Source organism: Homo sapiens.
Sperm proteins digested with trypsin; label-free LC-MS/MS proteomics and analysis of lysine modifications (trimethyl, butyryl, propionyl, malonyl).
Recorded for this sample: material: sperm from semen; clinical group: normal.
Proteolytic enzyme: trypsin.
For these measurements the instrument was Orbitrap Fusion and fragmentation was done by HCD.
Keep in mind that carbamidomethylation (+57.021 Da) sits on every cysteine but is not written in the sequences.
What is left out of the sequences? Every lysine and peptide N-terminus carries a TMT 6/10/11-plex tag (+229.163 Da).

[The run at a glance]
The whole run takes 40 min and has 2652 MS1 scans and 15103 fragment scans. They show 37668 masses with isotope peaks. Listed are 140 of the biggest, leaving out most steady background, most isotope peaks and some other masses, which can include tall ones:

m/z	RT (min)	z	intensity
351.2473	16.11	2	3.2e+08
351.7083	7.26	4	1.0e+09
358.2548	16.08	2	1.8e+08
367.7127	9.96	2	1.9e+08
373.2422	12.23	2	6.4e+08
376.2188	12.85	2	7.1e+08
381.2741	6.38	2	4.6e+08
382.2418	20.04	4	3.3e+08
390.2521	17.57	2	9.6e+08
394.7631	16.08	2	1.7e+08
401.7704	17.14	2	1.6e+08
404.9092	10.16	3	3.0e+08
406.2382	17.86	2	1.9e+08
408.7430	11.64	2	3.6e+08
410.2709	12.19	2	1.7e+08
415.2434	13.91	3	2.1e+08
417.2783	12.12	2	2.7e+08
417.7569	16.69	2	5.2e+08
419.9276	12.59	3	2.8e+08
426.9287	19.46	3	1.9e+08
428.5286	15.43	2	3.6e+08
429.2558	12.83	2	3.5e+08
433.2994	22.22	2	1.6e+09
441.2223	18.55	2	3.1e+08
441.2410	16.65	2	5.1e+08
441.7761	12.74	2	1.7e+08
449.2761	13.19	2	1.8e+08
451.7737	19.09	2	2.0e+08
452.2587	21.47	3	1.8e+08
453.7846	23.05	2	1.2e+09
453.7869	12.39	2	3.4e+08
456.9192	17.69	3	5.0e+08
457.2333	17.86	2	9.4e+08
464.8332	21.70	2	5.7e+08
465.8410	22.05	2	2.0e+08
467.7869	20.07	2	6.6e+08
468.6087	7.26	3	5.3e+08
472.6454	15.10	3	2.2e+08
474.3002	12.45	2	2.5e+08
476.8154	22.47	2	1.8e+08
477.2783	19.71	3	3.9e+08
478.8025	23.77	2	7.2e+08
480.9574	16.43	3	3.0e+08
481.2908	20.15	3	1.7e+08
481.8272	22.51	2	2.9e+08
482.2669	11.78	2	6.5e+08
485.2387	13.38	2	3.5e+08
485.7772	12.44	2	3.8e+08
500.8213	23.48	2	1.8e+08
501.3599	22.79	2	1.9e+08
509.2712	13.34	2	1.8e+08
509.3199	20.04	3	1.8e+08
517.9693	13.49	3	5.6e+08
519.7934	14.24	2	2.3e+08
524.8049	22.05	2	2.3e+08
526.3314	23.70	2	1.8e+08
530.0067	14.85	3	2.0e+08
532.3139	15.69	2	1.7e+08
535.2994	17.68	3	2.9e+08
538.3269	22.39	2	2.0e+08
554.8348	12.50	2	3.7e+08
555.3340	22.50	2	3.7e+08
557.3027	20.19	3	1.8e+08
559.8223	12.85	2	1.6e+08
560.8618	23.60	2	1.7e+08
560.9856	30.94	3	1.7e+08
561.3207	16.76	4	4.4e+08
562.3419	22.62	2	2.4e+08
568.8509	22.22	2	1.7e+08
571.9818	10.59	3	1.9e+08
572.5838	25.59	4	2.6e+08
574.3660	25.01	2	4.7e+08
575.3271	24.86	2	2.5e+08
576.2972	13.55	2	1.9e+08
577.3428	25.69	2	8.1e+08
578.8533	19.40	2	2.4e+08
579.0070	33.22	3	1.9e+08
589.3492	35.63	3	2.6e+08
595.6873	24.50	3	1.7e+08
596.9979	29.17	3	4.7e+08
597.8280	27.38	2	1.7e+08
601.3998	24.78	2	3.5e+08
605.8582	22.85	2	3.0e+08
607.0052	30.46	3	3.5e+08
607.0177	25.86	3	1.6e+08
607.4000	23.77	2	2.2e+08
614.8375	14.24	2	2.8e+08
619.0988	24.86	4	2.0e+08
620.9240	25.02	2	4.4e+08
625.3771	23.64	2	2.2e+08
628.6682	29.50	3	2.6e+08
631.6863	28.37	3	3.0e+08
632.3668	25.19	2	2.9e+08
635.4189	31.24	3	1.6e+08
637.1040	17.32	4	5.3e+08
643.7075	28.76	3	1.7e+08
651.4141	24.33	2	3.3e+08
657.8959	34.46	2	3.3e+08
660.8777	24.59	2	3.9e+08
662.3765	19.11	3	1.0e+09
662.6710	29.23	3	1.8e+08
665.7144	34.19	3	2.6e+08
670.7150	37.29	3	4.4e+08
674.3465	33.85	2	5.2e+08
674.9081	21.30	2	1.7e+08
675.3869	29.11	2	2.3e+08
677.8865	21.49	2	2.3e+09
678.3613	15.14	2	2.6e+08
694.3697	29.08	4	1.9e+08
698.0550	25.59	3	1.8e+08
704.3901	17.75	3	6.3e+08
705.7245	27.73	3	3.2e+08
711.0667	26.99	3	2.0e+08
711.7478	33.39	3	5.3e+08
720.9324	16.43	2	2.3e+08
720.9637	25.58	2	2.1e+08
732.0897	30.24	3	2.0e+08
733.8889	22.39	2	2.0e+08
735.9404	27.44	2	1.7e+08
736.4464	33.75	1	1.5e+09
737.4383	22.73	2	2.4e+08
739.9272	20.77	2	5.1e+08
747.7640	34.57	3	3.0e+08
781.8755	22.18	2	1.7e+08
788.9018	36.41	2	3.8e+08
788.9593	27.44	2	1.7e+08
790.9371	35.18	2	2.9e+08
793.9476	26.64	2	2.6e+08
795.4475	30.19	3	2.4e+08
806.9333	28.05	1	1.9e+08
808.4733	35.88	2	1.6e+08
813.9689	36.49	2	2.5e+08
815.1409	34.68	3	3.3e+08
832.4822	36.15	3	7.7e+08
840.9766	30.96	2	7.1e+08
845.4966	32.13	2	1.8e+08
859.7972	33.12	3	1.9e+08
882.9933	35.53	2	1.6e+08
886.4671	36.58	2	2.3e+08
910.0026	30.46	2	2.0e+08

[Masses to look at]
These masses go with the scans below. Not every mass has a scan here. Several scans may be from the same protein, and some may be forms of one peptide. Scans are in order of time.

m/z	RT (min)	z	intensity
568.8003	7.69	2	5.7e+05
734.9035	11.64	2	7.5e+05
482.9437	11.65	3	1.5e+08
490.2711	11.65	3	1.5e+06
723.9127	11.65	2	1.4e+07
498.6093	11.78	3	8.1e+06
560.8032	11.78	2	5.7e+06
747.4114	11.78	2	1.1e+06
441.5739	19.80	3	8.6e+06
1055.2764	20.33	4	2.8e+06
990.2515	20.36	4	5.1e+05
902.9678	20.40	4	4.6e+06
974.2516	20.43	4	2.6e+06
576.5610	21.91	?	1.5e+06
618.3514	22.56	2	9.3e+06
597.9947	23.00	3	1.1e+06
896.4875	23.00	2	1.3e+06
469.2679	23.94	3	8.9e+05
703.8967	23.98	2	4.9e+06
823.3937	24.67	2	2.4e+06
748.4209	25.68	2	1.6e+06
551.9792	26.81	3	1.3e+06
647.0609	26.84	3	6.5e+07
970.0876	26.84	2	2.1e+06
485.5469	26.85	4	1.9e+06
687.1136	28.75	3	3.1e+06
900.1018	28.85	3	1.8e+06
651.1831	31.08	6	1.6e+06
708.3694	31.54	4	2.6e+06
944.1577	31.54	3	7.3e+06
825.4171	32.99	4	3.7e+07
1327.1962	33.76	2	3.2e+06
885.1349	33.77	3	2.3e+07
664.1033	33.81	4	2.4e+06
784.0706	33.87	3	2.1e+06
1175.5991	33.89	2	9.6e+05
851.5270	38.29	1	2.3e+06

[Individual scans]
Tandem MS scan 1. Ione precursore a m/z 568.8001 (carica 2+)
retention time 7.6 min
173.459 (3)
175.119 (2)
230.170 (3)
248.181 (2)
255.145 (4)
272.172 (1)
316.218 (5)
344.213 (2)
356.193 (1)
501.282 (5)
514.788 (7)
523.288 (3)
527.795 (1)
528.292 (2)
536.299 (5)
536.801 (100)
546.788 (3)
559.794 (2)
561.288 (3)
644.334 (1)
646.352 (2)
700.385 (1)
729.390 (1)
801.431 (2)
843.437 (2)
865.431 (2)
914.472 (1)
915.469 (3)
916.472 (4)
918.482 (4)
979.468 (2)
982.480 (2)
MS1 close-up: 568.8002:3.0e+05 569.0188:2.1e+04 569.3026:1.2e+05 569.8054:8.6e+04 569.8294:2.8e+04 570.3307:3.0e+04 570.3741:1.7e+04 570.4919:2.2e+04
Labelled peaks:
175.119,y1
230.170,tag ion
255.145,y2-NH3
272.172,y2
316.218,a1
344.213,b1
356.193,y3-NH3
536.801,prec-CH4SO++
559.794,prec-H2O++
646.352,y6
700.385,b5-CH4SO
729.390,y7-CH4SO
801.431,b6-CH4SO
865.431,b6
Best match: NM(+15.99)ATTTPR
Conf.: 90%
Runners-up: none in contention
From: Leucine-rich repeat-containing protein 18 (LRRC18, Q8N456)

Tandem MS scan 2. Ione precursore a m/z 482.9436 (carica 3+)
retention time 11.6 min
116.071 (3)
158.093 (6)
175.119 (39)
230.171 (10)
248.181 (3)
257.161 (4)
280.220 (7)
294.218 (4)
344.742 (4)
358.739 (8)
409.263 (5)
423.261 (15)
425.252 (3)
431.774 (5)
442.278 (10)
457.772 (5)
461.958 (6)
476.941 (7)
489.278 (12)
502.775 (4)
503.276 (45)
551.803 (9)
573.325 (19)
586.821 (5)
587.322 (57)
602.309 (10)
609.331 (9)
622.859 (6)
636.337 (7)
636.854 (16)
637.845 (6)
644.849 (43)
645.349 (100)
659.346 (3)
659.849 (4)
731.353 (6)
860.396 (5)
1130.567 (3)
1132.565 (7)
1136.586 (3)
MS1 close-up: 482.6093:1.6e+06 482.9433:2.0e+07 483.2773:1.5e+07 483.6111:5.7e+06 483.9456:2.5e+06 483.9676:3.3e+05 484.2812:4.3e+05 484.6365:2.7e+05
Labelled peaks:
158.093,y1-NH3
175.119,y1
230.171,tag ion
257.161,y2-NH3
294.218,b1++
358.739,b2++
423.261,b3++
425.252,y4-NH3
442.278,y4
476.941,prec-H2O+++
503.276,b4++
551.803,b5++
587.322,b6++
602.309,y5
636.854,b7++
731.353,y6
860.396,y7
Best match: KEECPAVR
Conf.: 99%
Runners-up: none in contention
From: Protein disulfide-isomerase (P4HB, P07237)

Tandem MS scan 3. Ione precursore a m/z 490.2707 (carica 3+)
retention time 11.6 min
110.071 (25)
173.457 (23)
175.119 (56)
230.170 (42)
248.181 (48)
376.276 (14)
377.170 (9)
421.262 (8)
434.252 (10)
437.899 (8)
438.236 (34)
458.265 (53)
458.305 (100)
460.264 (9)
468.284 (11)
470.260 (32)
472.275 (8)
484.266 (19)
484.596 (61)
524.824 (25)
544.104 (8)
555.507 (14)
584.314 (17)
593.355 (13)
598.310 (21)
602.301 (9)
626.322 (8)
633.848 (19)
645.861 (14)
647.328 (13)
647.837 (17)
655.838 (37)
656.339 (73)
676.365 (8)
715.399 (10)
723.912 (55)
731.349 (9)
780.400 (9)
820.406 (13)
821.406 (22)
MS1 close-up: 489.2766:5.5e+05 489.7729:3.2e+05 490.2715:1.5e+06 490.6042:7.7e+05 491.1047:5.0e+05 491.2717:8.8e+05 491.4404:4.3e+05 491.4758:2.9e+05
Relative to scan 2, this peptide measures about 21.98 Da heavier. Recurring here: scan 2's y1, y5 and y6. Shifted by that mass, divided by the ion's charge: scan 2's b3++ to 434.252, b6++ to 598.310, b7++ to 647.837.
Labelled peaks:
175.119,y1
230.170,tag ion
434.252,b3++
484.266,prec-H2O+++
484.596,prec-NH3+++
598.310,b6++
602.301,y5
647.837,b7++
731.349,y6
Best match: KEECPAVR with a sodium ion in place of a proton (+21.982 Da) (unlocalised)
Conf.: 90%
Runners-up: none in contention
From: Protein disulfide-isomerase (P4HB, P07237)

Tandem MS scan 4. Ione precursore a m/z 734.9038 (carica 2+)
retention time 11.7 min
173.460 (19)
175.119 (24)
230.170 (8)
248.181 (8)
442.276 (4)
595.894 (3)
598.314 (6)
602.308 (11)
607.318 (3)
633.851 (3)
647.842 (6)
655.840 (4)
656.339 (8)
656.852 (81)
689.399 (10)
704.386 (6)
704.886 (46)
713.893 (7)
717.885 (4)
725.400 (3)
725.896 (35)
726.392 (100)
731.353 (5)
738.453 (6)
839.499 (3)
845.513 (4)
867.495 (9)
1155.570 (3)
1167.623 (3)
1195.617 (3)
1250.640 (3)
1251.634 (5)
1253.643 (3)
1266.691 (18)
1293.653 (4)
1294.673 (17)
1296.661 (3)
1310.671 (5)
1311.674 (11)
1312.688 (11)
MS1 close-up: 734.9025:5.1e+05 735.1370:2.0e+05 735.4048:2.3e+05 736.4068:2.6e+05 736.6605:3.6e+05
Same neutral mass as scan 3, at another charge and at about the same time. Shared peaks include scan 3's b6++, b7++, y1, y5 and y6.
Labelled peaks:
175.119,y1
230.170,tag ion
442.276,y4
598.314,b6++
602.308,y5
647.842,b7++
725.896,prec-H2O++
726.392,prec-NH3++
731.353,y6
738.453,b2
839.499,a3
867.495,b3
1167.623,a6
1195.617,b6
1266.691,a7
1294.673,b7
Best match: KEECPAVR with a sodium ion in place of a proton (+21.982 Da); the site is not settled
Conf.: 90%
Runners-up: none in contention
From: Protein disulfide-isomerase (P4HB, P07237)

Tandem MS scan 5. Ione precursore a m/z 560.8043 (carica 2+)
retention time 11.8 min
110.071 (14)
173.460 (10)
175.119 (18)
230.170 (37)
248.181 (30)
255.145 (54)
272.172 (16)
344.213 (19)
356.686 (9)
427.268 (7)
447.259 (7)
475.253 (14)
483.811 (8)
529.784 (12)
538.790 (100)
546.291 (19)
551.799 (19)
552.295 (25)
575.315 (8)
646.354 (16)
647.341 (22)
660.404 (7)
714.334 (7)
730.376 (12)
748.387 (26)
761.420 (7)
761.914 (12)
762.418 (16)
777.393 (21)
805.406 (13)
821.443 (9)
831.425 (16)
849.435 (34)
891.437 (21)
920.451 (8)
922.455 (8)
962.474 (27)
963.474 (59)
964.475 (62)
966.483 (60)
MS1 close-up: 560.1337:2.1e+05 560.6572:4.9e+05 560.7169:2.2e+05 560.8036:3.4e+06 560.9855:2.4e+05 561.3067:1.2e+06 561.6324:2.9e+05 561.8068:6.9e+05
Relative to scan 1, the neutral mass is about 15.99 Da lighter. The peaks in common include that scan's b1, y1, y2 and y6. Shifted by that mass: that scan's b6 to 849.435.
Labelled peaks:
175.119,y1
230.170,tag ion
255.145,y2-NH3
272.172,y2
344.213,b1
447.259,a2
475.253,b2
546.291,b3
551.799,prec-H2O++
552.295,prec-NH3++
575.315,y5
646.354,y6
647.341,b4
730.376,b5-H2O
748.387,b5
777.393,y7
821.443,a6
831.425,b6-H2O
849.435,b6
Best match: NMATTTPR
Conf.: 99%
Runners-up: none in contention
From: Leucine-rich repeat-containing protein 18 (LRRC18, Q8N456)

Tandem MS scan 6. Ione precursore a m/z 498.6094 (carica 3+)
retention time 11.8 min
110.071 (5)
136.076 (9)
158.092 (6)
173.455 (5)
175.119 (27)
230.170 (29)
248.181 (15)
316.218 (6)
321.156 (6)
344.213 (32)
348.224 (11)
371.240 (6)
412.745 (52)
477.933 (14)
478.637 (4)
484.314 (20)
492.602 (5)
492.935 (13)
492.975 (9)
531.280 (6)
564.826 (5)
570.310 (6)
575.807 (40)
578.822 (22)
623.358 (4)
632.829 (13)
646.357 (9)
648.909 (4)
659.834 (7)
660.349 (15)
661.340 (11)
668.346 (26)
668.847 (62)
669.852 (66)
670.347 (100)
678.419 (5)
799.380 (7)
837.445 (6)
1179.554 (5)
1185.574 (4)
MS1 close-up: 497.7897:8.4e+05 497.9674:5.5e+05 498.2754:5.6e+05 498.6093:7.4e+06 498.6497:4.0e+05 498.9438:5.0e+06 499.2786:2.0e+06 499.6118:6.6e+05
Labelled peaks:
136.076,imm. Y
158.092,y1-NH3
175.119,y1
230.170,tag ion
316.218,a1
321.156,y2-NH3
344.213,b1
348.224,y3++
412.745,y4++
492.602,prec-H2O+++
492.935,prec-NH3+++
570.310,b6-NH3++
575.807,y7++
578.822,b6++
660.349,b7++
678.419,y3-NH3
799.380,b5
Best match: NPNDEKYR
Conf.: 99%
Runners-up: none in contention
From: Peptide-N(4)-(N-acetyl-beta-glucosaminyl)asparagine amidase (NGLY1, Q96IV0)

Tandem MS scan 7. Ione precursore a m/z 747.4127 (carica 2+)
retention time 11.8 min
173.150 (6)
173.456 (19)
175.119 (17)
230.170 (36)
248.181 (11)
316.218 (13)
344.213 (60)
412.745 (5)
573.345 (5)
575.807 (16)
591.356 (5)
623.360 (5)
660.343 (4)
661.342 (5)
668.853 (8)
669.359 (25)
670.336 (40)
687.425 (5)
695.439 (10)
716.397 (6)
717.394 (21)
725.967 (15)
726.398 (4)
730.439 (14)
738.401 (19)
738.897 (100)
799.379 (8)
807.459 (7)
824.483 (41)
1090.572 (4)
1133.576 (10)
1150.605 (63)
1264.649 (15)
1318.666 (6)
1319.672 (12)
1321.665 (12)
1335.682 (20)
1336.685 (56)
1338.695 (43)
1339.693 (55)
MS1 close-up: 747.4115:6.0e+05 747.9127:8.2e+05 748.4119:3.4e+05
Same neutral mass as scan 6, at another charge and at about the same time. The peaks in common include that scan's b1, b5, y1, y4++ and y7++.
Labelled peaks:
175.119,y1
230.170,tag ion
316.218,a1
344.213,b1
412.745,y4++
575.807,y7++
670.336,b4
695.439,y3
738.401,prec-H2O++
738.897,prec-NH3++
799.379,b5
807.459,y4-NH3
824.483,y4
1133.576,y7-NH3
1150.605,y7
Best match: NPNDEKYR
Conf.: 98%
Runners-up: none in contention
From: Peptide-N(4)-(N-acetyl-beta-glucosaminyl)asparagine amidase (NGLY1, Q96IV0)

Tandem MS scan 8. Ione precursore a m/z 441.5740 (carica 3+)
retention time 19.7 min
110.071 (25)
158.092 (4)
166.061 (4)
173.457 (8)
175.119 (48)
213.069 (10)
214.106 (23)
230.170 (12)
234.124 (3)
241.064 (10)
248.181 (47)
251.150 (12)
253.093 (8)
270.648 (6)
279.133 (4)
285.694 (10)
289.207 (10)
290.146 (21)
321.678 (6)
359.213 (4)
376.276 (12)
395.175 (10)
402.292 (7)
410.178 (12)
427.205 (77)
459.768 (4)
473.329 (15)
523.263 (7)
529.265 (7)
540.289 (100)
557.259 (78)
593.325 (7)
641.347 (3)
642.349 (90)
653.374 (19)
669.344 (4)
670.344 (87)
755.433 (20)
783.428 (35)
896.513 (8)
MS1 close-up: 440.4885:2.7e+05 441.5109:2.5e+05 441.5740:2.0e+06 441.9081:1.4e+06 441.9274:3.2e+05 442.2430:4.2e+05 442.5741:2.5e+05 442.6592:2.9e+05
Labelled peaks:
110.071,imm. H
158.092,y1-NH3
175.119,y1
214.106,y3++
230.170,tag ion
251.150,int IH
253.093,int HD
270.648,y4++
290.146,y2
410.178,y3-NH3
427.205,y3
523.263,y4-NH3
540.289,y4
Best match: RHMEIHDR
Conf.: 60%
Runners-up: anything else (prob. 40%)
From: Zinc finger and BTB domain-containing protein 48 (ZBTB48, P10074), if the peptide is right

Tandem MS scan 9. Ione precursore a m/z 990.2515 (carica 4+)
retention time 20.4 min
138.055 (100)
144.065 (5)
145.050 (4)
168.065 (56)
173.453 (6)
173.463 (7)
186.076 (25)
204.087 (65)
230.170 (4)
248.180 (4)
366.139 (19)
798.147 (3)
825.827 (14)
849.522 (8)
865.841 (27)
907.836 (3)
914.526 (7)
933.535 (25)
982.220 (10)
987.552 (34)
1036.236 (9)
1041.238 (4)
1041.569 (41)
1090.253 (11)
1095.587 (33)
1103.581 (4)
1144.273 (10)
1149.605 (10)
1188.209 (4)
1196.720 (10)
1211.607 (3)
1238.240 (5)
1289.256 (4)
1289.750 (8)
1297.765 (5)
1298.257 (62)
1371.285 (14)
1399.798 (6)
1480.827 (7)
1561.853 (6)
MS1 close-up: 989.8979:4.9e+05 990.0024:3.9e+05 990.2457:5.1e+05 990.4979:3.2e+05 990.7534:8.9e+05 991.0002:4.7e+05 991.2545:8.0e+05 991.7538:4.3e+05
Labelled peaks: none
Best match: no peptide assigned

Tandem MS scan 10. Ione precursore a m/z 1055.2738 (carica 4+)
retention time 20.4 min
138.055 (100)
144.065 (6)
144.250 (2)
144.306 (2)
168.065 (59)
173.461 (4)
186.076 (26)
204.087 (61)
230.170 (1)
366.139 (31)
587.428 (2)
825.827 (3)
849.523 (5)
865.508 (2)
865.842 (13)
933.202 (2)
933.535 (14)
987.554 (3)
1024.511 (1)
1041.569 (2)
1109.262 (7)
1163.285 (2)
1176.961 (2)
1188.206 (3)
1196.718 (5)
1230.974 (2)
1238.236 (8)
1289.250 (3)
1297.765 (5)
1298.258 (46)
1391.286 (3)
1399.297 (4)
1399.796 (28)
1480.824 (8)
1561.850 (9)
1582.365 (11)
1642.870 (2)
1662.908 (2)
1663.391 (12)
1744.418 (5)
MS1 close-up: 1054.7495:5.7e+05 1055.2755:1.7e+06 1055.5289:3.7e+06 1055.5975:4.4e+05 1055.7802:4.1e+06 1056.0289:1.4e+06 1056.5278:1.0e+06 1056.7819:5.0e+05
Labelled peaks: none
Best match: no confident match

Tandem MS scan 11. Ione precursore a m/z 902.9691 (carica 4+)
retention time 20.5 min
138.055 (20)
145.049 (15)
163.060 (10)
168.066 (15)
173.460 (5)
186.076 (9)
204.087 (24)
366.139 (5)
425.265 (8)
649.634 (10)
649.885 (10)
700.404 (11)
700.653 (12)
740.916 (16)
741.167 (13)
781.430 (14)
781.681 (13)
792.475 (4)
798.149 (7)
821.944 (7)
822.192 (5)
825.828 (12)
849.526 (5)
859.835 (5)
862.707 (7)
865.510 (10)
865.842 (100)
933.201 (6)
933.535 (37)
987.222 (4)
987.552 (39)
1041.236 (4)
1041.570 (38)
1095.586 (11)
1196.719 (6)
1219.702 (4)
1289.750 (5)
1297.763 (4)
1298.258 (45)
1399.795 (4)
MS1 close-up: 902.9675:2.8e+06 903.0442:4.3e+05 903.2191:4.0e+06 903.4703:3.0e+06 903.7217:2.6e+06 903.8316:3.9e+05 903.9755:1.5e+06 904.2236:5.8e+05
Labelled peaks: none
Best match: no peptide assigned

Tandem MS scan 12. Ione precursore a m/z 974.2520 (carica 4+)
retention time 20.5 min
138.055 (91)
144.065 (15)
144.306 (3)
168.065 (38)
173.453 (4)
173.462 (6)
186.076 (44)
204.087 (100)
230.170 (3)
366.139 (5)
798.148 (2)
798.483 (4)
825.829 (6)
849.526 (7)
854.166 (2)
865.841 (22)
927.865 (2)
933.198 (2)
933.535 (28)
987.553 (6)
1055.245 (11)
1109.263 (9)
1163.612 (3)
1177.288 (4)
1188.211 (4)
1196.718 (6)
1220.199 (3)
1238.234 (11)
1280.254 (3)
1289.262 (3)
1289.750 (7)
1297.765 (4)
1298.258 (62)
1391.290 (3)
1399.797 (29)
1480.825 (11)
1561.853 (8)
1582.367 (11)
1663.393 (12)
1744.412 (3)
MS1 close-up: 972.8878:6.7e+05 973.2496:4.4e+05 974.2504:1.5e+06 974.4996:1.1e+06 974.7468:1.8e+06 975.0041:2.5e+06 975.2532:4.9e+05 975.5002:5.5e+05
Labelled peaks: none
Best match: no confident match

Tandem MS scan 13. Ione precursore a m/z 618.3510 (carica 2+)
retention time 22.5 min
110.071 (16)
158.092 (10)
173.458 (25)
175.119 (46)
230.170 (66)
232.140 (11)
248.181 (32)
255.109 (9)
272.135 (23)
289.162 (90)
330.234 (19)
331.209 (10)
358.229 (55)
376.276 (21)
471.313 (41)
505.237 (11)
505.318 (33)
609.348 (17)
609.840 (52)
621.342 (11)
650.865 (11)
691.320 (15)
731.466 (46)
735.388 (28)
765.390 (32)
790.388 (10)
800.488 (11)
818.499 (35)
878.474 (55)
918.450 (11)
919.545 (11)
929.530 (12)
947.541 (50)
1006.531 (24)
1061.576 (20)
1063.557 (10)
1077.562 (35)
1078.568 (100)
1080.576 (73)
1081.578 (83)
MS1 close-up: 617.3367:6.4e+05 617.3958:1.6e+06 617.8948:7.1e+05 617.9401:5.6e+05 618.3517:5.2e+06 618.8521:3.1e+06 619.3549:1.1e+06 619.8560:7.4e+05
Labelled peaks:
158.092,y1-NH3
175.119,y1
230.170,tag ion
272.135,y2-NH3
289.162,y2
330.234,a1
358.229,b1
471.313,b2
505.237,y4
609.348,prec-H2O++
609.840,prec-NH3++
731.466,b4
765.390,y6
800.488,b5-H2O
818.499,b5
878.474,y7
919.545,a6
929.530,b6-H2O
947.541,b6
1061.576,b7
Best match: QLFLSENR
Conf.: 99%
Runners-up: none in contention
From: Peptide-N(4)-(N-acetyl-beta-glucosaminyl)asparagine amidase (NGLY1, Q96IV0)

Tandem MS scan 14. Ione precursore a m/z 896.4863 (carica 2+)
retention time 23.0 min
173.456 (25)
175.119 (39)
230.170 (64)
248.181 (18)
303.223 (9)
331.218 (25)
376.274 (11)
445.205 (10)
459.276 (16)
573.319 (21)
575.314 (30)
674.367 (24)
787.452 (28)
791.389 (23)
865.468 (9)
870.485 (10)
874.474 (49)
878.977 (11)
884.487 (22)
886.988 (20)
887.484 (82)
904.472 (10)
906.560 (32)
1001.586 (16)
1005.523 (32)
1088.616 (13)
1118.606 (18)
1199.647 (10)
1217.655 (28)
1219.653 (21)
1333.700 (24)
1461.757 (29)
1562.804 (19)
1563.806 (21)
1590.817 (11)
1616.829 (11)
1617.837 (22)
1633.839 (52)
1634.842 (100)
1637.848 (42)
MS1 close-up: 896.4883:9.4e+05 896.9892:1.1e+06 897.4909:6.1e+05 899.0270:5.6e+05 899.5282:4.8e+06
Labelled peaks:
175.119,y1
230.170,tag ion
303.223,a1
331.218,b1
445.205,y4-NH3
459.276,b2
573.319,b3
575.314,y5
674.367,b4
787.452,b5
791.389,y7
870.485,b6-H2O
887.484,prec-H2O++
904.472,y8
1001.586,b7
1005.523,y9
1088.616,b8
1118.606,y10
1199.647,b9-H2O
1217.655,b9
1219.653,y11
1333.700,y12
1461.757,y13
Best match: TQNTITISELGTER
Conf.: 99%
Runners-up: none in contention
From: Phospholipid-transporting ATPase IC (ATP8B1, O43520)

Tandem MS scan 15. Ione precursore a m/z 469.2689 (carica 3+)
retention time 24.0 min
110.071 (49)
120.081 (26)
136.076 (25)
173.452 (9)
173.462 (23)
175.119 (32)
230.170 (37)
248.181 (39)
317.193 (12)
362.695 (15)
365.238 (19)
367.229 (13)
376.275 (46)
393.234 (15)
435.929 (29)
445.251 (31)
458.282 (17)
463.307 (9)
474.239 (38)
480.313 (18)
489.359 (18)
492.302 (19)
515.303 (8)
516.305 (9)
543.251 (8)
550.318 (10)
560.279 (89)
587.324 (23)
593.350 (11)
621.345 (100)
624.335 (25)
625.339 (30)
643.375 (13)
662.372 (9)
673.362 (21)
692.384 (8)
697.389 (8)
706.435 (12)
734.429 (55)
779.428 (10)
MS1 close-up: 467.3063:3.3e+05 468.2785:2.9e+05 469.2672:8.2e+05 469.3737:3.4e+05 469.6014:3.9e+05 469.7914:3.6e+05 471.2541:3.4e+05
Labelled peaks:
136.076,imm. Y
175.119,y1
230.170,tag ion
317.193,y3
365.238,a1
393.234,b1
445.251,y4
492.302,b2
593.350,a3
621.345,b3
706.435,a4
734.429,b4
Best match: YVELINQAAR
Conf.: 90%
Runners-up: none in contention
From: Angiotensin-converting enzyme (ACE, P12821)

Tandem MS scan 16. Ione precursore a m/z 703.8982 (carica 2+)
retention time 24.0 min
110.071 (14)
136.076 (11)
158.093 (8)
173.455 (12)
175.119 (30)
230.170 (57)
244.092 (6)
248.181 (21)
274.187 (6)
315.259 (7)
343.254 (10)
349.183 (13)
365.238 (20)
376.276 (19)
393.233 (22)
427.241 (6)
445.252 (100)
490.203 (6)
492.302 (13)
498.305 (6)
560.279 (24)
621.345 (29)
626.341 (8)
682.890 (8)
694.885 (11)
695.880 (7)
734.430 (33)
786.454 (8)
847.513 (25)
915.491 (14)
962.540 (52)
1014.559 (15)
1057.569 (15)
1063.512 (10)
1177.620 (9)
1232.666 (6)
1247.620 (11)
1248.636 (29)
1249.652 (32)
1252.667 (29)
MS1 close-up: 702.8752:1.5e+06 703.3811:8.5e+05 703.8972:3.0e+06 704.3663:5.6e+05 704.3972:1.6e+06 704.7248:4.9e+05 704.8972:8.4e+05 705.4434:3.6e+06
Relative to scan 15, this peptide measures about 1.00 Da heavier. Shared peaks include scan 15's b1, b2, b3, b4, y1 and y4.
Labelled peaks:
136.076,imm. Y
158.093,y1-NH3
175.119,y1
230.170,tag ion
244.092,int N(+0.98)Q
365.238,a1
393.233,b1
427.241,y4-H2O
445.252,y4
492.302,b2
560.279,y5
621.345,b3
694.885,prec-H2O++
734.430,b4
786.454,y7
847.513,b5
915.491,y8
962.540,b6
1014.559,y9
1232.666,b9
Best match: YVELIN(+0.98)QAAR
Conf.: 99%
Runners-up: none in contention
From: Angiotensin-converting enzyme (ACE, P12821)

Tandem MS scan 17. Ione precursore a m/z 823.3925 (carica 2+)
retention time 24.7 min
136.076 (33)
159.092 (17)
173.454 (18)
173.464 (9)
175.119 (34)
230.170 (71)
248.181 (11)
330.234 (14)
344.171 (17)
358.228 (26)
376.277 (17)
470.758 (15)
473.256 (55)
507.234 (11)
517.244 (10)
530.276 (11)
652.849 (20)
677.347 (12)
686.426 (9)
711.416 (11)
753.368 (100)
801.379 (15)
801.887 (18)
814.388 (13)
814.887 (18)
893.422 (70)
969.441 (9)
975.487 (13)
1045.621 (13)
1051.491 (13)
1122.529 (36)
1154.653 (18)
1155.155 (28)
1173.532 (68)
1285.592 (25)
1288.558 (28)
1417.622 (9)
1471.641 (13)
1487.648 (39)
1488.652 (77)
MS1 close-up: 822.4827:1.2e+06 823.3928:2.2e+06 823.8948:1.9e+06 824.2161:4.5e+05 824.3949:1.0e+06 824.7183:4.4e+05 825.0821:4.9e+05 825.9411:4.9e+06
Labelled peaks:
136.076,imm. Y
159.092,imm. W
175.119,y1
230.170,tag ion
330.234,a1
344.171,y2-NH3
358.228,b1
473.256,b2
507.234,y3-NH3
530.276,b3
677.347,b4
753.368,y6
814.388,prec-H2O++
814.887,prec-NH3++
893.422,b6
969.441,y8
1051.491,b8
1122.529,b9
1173.532,y10
1285.592,b10
1288.558,y11
Best match: QDGFTDTGAYWR
Conf.: 99%
Runners-up: none in contention
From: Angiotensin-converting enzyme (ACE, P12821)

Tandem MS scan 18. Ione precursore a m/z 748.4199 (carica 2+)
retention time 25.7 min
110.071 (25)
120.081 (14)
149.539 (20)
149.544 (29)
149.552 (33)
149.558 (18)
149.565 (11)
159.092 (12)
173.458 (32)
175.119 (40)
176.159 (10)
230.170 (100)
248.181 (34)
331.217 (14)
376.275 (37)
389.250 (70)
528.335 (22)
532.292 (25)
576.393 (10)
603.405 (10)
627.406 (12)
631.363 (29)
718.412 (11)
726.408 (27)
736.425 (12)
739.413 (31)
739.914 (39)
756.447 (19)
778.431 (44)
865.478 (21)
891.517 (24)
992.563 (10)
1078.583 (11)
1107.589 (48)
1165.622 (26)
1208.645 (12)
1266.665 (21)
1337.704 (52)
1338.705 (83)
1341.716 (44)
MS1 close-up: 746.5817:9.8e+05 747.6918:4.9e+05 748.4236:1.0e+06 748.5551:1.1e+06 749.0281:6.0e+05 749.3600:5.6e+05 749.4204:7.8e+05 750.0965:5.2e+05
Labelled peaks:
120.081,imm. F
175.119,y1
230.170,tag ion
331.217,b1
389.250,y3
532.292,b3
631.363,b4
718.412,y6
739.413,prec-H2O++
739.914,prec-NH3++
778.431,b5
865.478,y7
891.517,b6
992.563,b7
1078.583,y9
1107.589,b8
1165.622,y10
1208.645,b9
Best match: TSNVFLTDTIR
Conf.: 99%
Runners-up: none in contention
From: TBC1 domain family member 8 (TBC1D8, O95759)

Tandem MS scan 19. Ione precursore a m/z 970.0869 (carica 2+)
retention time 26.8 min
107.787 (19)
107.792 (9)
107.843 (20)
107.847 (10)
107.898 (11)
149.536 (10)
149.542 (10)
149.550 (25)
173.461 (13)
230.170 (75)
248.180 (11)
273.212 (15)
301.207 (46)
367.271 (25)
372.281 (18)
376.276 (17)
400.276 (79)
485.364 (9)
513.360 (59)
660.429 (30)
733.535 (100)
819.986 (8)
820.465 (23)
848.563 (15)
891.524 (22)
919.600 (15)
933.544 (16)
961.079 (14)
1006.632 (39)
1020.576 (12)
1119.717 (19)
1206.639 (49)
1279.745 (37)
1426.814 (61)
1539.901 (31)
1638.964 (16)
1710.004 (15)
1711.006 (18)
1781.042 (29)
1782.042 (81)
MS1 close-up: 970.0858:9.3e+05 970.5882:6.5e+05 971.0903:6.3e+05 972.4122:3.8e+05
Labelled peaks:
230.170,tag ion
273.212,a1
301.207,b1
372.281,a2
376.276,y1
400.276,b2
485.364,a3
513.360,b3
660.429,b4
733.535,y2
819.986,y10++
820.465,b5
848.563,y3
919.600,y4
933.544,b6
961.079,prec-H2O++
1006.632,y5
1020.576,b7
1119.717,y6
1206.639,b9
1279.745,y7
1426.814,y8
1539.901,y9
1638.964,y10
Best match: AVIFCLSADKK
Conf.: 99%
Runners-up: none in contention
From: Destrin (DSTN, P60981)

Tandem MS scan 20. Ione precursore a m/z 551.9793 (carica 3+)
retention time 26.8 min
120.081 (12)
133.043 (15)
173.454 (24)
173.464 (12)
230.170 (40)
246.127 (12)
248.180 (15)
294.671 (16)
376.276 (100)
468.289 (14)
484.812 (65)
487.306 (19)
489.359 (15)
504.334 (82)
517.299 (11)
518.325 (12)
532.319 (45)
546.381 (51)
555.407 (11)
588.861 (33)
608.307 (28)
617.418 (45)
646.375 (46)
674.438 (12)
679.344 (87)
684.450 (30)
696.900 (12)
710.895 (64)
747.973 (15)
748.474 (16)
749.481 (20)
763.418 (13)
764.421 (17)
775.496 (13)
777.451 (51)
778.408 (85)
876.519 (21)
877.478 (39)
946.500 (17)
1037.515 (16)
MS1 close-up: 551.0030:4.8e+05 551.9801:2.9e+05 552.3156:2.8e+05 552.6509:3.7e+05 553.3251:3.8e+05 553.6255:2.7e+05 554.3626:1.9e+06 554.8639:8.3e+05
Labelled peaks:
120.081,imm. F
133.043,imm. C(cam)
230.170,tag ion
376.276,y1
487.306,y2-NH3
504.334,y2
608.307,b3
617.418,y3
679.344,b4
777.451,y4
778.408,b5
876.519,y5
877.478,b6
1037.515,b7
Best match: FACAVVCIQK
Conf.: 99%
Runners-up: none in contention
From: ATP-binding cassette sub-family E member 1 (ABCE1, P61221)

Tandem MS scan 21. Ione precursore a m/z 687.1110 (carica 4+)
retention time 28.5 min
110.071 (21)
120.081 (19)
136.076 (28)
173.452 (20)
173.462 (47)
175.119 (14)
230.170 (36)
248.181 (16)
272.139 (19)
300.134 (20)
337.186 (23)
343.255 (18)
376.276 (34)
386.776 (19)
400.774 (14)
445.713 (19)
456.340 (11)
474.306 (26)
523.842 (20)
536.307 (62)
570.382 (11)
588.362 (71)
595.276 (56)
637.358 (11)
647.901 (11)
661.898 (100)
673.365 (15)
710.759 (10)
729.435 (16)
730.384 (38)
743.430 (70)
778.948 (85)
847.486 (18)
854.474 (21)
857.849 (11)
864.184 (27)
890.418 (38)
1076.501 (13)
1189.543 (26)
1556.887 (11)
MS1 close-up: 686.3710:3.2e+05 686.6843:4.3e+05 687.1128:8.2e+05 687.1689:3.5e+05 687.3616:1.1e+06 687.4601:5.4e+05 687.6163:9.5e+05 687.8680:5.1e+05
Labelled peaks:
110.071,imm. H
120.081,imm. F
136.076,imm. Y
230.170,tag ion
272.139,int P(+15.99)W-CO
300.134,int P(+15.99)W
337.186,y3++
376.276,y1
400.774,b3++
445.713,y5++
474.306,b4++
523.842,b5++
536.307,y2
588.362,b6++
595.276,y7++
661.898,b7++
673.365,y3
730.384,y4
743.430,b8++
778.948,b9++
890.418,y5
1076.501,y6
1189.543,y7
1556.887,b9
Best match: KNVFVEFYAP(+15.99)WCGHCK
Conf.: 75%
Runners-up: KNVFVEFYAPW(+15.99)CGHCK (prob. 15%)
The peaks do not settle the modification site.
From: Protein disulfide-isomerase (P4HB, P07237)

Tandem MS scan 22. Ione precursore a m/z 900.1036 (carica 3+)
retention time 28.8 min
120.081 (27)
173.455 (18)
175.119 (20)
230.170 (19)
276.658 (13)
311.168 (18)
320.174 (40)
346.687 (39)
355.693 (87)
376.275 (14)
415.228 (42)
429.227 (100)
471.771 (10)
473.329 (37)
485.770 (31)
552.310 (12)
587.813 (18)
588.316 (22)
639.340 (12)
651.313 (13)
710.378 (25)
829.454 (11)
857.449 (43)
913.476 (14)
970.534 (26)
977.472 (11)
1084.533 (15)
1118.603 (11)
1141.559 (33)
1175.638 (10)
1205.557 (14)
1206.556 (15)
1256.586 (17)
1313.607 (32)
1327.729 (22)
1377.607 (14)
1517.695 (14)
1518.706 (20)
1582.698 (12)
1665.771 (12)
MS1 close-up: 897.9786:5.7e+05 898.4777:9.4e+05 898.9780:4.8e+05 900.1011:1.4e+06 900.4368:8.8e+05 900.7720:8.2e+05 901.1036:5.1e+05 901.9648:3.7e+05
Labelled peaks:
120.081,imm. F
175.119,y1
230.170,tag ion
276.658,b3++
311.168,b4-H2O++
320.174,b4++
346.687,b5-H2O++
355.693,b5++
429.227,b6++
485.770,b7++
552.310,b3
587.813,b9++
588.316,b9++ M+1
639.340,b4
651.313,y5
710.378,b5
829.454,a6
857.449,b6
913.476,y8-CH4SO
970.534,b7
977.472,y8
1084.533,y11-CH4SO
1141.559,y12-CH4SO
1205.557,y12
1206.556,y12 M+1
1256.586,y13-CH4SO
1313.607,y14-CH4SO
1377.607,y14
1517.695,y16-CH4SO
1518.706,y16-CH4SO M+1
Best match: ANHSAFLFGFGDGGGGPTQTM(+15.99)LDR
Conf.: 90%
Runners-up: none in contention
From: Alpha-mannosidase 2C1 (MAN2C1, Q9NTJ4)

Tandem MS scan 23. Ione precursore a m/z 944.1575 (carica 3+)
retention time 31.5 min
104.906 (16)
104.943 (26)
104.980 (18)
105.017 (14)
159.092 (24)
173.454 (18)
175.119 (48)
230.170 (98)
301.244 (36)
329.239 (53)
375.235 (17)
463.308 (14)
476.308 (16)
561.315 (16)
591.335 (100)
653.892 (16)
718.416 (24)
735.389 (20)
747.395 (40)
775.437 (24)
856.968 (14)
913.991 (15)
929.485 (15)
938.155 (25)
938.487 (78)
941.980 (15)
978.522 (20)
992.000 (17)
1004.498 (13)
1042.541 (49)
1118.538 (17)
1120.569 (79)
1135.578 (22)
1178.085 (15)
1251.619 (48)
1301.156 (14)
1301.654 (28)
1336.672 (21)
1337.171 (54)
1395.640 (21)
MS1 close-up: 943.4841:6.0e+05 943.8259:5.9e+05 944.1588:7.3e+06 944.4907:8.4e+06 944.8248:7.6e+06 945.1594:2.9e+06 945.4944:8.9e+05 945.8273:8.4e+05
Labelled peaks:
159.092,imm. W
175.119,y1
230.170,tag ion
301.244,a1
329.239,b1
375.235,y3
476.308,b2
561.315,y4
591.335,b3
653.892,b8++
718.416,b9++
735.389,b5
747.395,y5
775.437,b10++
856.968,b11++
913.991,b12++
938.155,prec-H2O+++
938.487,prec-NH3+++
992.000,y13++
1004.498,y7
1042.541,b14++
1118.538,y8
1120.569,y16++
1135.578,b15++
1178.085,y17++
1251.619,y18++
1395.640,y10
Best match: VFDGSITKENYNQEWWSLR
Conf.: 99%
Runners-up: none in contention
From: Angiotensin-converting enzyme (ACE, P12821)

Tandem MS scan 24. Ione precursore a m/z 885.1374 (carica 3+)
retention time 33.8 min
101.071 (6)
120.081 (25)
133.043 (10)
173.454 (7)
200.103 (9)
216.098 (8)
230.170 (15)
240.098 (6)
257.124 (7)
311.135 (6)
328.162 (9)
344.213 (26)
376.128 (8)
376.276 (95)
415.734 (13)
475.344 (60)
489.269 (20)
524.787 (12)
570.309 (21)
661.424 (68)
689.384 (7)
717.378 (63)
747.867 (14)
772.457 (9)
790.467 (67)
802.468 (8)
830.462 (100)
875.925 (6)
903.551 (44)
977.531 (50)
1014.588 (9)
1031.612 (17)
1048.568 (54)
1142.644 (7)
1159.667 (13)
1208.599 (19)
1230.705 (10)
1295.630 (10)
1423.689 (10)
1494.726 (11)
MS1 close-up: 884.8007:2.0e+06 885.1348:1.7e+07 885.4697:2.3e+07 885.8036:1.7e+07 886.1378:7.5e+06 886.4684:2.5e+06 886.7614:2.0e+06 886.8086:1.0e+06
Labelled peaks:
101.071,imm. Q
120.081,imm. F
133.043,imm. C(cam)
200.103,int QA
216.098,int SQ
230.170,tag ion
257.124,int QQ
328.162,int QAQ
344.213,b1
376.128,int CSQ
376.276,y1
475.344,y2
570.309,b3
661.424,y3
689.384,a4
717.378,b4
772.457,y4-H2O
790.467,y4
802.468,a5
830.462,b5
903.551,y5
977.531,b6
1014.588,y6-NH3
1031.612,y6
1048.568,b7
1142.644,y7-NH3
1159.667,y7
1208.599,b8
1230.705,y8
1295.630,b9
1423.689,b10
1494.726,b11
Best match: NPEFIFACSQAQQLEWVK
Conf.: 99%
Runners-up: none in contention
From: Alpha-mannosidase 2C1 (MAN2C1, Q9NTJ4)

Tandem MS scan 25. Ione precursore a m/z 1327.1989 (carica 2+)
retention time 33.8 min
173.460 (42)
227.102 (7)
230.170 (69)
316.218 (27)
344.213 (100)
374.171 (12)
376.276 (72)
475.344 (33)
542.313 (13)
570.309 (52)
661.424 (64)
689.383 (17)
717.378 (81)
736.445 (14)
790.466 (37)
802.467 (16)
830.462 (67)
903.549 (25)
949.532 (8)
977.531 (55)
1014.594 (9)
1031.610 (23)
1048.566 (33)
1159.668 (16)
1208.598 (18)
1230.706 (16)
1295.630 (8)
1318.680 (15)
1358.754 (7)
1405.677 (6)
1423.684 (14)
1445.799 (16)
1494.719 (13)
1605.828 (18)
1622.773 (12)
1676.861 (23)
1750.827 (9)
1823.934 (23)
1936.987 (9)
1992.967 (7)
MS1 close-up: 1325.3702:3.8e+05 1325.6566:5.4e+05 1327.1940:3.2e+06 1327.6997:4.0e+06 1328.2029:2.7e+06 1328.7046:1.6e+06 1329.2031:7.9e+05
Same neutral mass as scan 24, at another charge and at about the same time. Shared peaks include scan 24's y1, y2, y3, y4, y5, y6, y7 and y8.
Labelled peaks:
227.102,int PE
230.170,tag ion
316.218,a1
344.213,b1
374.171,int PEF
376.276,y1
475.344,y2
542.313,a3
570.309,b3
661.424,y3
689.383,a4
717.378,b4
790.466,y4
802.467,a5
830.462,b5
903.549,y5
949.532,a6
977.531,b6
1031.610,y6
1048.566,b7
1159.668,y7
1208.598,b8
1230.706,y8
1295.630,b9
1318.680,prec-NH3++
1358.754,y9
1405.677,b10-H2O
1423.684,b10
1445.799,y10
1494.719,b11
1605.828,y11
1622.773,b12
1676.861,y12
1750.827,b13
1823.934,y13
1992.967,b15
Best match: NPEFIFACSQAQQLEWVK
Conf.: 99%
Runners-up: none in contention
From: Alpha-mannosidase 2C1 (MAN2C1, Q9NTJ4)

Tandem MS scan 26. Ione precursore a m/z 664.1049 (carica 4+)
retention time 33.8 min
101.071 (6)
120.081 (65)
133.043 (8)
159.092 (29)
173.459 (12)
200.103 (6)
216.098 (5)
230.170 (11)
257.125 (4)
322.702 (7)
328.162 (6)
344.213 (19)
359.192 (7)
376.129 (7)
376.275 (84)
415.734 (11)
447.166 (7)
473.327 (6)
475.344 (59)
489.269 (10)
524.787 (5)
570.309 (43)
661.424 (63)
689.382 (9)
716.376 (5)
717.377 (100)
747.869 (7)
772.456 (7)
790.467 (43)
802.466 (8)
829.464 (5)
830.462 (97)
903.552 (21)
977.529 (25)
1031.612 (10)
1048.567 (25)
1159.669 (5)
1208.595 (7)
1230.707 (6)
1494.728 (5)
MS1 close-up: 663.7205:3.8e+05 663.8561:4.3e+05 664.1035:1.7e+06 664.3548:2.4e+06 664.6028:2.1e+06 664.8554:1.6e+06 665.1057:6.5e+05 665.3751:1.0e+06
The same neutral mass as scan 24, at another charge and at about the same time. Recurring here: that scan's y1, y2, y3, y4, y5, y6, y7 and y8.
Labelled peaks:
101.071,imm. Q
120.081,imm. F
133.043,imm. C(cam)
159.092,imm. W
200.103,int QA
216.098,int SQ
230.170,tag ion
257.125,int QQ
322.702,y3-NH3++
328.162,int QAQ
344.213,b1
376.129,int CSQ
376.275,y1
447.166,int ACSQ
475.344,y2
570.309,b3
661.424,y3
689.382,a4
717.377,b4
772.456,y4-H2O
790.467,y4
802.466,a5
830.462,b5
903.552,y5
977.529,b6
1031.612,y6
1048.567,b7
1159.669,y7
1208.595,b8
1230.707,y8
1494.728,b11
Best match: NPEFIFACSQAQQLEWVK
Conf.: 99%
Runners-up: none in contention
From: Alpha-mannosidase 2C1 (MAN2C1, Q9NTJ4)

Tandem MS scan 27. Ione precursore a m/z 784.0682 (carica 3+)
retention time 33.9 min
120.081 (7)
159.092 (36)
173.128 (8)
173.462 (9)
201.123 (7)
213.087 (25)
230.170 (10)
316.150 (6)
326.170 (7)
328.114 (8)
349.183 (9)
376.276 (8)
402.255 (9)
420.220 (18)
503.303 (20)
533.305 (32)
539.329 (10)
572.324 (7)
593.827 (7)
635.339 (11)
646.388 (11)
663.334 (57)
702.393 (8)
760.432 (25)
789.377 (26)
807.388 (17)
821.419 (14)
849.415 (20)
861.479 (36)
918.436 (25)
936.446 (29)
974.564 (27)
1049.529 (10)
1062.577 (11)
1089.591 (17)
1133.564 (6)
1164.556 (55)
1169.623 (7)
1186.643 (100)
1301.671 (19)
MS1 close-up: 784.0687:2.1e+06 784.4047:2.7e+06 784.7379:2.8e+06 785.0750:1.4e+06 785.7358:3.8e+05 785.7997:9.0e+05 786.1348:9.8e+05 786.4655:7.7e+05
Labelled peaks:
159.092,imm. W
173.128,int SL-CO
201.123,int SL
213.087,int DP
230.170,tag ion
316.150,int SLD
326.170,int LDP
328.114,int DPD
349.183,y3
402.255,b2
420.220,y4
503.303,b3
533.305,y5
593.827,y11++
635.339,a4
646.388,y6
663.334,b4
760.432,y7
821.419,a5
849.415,b5
861.479,y8
918.436,b6-H2O
936.446,b6
974.564,y9
1049.529,b7
1089.591,y10
1164.556,b8
1169.623,y11-NH3
1186.643,y11
1301.671,y12
Best match: TATCWSLDPDLTNILASSR
Conf.: 99%
Runners-up: none in contention
From: Angiotensin-converting enzyme (ACE, P12821)

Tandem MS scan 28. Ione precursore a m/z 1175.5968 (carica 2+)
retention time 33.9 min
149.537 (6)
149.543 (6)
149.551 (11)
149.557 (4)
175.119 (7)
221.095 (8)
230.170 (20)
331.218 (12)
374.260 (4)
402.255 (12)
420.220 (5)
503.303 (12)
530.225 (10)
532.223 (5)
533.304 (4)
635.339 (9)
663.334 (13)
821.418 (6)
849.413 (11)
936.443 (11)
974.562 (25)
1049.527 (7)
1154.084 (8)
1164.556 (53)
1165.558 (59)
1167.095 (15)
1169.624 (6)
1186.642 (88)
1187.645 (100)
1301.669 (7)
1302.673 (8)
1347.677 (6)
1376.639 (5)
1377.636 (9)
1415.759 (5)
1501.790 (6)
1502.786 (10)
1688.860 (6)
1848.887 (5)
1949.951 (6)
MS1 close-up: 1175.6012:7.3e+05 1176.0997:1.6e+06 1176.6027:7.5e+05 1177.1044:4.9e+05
The same neutral mass as scan 27, in a different charge state and at about the same time. Shared peaks include scan 27's b6, b7, b8, y4, y5, y9, y11 and y12.
Labelled peaks:
175.119,y1
230.170,tag ion
331.218,b1
374.260,a2
402.255,b2
420.220,y4
503.303,b3
533.304,y5
635.339,a4
663.334,b4
821.418,a5
849.413,b5
936.443,b6
974.562,y9
1049.527,b7
1164.556,b8
1165.558,b8 M+1
1167.095,prec-NH3++
1169.624,y11-NH3
1186.642,y11
1187.645,y11 M+1
1301.669,y12
1302.673,y12 M+1
1376.639,b10
1501.790,y14
Best match: TATCWSLDPDLTNILASSR
Conf.: 99%
Runners-up: none in contention
From: Angiotensin-converting enzyme (ACE, P12821)

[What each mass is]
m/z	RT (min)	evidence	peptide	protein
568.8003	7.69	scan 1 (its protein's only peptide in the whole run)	NM(+15.99)ATTTPR	LRRC18 (rests on one peptide)
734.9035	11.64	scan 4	KEECPAVR and a sodium ion in place of a proton (+21.982 Da), position not fixed by the fragments	P4HB
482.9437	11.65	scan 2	KEECPAVR	P4HB
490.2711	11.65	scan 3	KEECPAVR plus a sodium ion in place of a proton (+21.982 Da), site not determined	P4HB
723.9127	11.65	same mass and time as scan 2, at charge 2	KEECPAVR	P4HB
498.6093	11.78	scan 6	NPNDEKYR	NGLY1
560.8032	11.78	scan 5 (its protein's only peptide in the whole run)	NMATTTPR	LRRC18 (rests on one peptide)
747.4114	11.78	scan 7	NPNDEKYR	NGLY1
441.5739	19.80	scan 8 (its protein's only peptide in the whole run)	RHMEIHDR (uncertain)	ZBTB48, if the peptide is right (rests on one peptide)
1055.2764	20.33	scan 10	unknown	-
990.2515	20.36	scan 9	unknown	-
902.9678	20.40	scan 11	unknown	-
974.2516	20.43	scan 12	unknown	-
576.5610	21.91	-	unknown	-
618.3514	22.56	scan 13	QLFLSENR	NGLY1
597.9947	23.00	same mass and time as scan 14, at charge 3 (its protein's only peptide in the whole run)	TQNTITISELGTER	ATP8B1 (rests on one peptide)
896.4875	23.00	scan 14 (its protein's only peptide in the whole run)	TQNTITISELGTER	ATP8B1 (rests on one peptide)
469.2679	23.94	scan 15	YVELINQAAR	ACE
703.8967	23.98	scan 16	YVELIN(+0.98)QAAR	ACE
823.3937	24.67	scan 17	QDGFTDTGAYWR	ACE
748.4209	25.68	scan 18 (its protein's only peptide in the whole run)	TSNVFLTDTIR	TBC1D8 (rests on one peptide)
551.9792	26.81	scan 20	FACAVVCIQK	ABCE1
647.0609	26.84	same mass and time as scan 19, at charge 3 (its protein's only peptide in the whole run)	AVIFCLSADKK	DSTN (rests on one peptide)
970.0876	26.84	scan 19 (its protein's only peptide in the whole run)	AVIFCLSADKK	DSTN (rests on one peptide)
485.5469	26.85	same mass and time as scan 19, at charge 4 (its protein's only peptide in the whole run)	AVIFCLSADKK	DSTN (rests on one peptide)
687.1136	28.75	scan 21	KNVFVEFYAP(+15.99)WCGHCK (site uncertain)	P4HB
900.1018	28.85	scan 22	ANHSAFLFGFGDGGGGPTQTM(+15.99)LDR	MAN2C1
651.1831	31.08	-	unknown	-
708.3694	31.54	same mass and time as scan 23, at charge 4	VFDGSITKENYNQEWWSLR	ACE
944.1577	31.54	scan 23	VFDGSITKENYNQEWWSLR	ACE
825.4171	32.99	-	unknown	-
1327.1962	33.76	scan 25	NPEFIFACSQAQQLEWVK	MAN2C1
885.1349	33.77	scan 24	NPEFIFACSQAQQLEWVK	MAN2C1
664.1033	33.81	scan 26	NPEFIFACSQAQQLEWVK	MAN2C1
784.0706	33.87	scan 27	TATCWSLDPDLTNILASSR	ACE
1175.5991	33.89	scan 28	TATCWSLDPDLTNILASSR	ACE
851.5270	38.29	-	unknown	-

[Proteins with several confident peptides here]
- Scans 2, 3, 4 and 21: 2 peptides of Protein disulfide-isomerase (P4HB, P07237). These scans cover residues 309-316 and 386-401 of its 508 residues.
- Scans 6, 7 and 13: 2 peptides of Peptide-N(4)-(N-acetyl-beta-glucosaminyl)asparagine amidase (NGLY1, Q96IV0). These scans cover residues 45-52 and 422-429 of its 654 residues.
- Scans 15, 16, 17, 23, 27 and 28: 4 peptides of Angiotensin-converting enzyme (ACE, P12821). These scans cover residues 162-180, 217-228, 805-814 and 1076-1094 of its 1306 residues.
- Scans 22, 24, 25 and 26: 2 peptides of Alpha-mannosidase 2C1 (MAN2C1, Q9NTJ4). These scans cover residues 290-307 and 452-475 of its 1040 residues.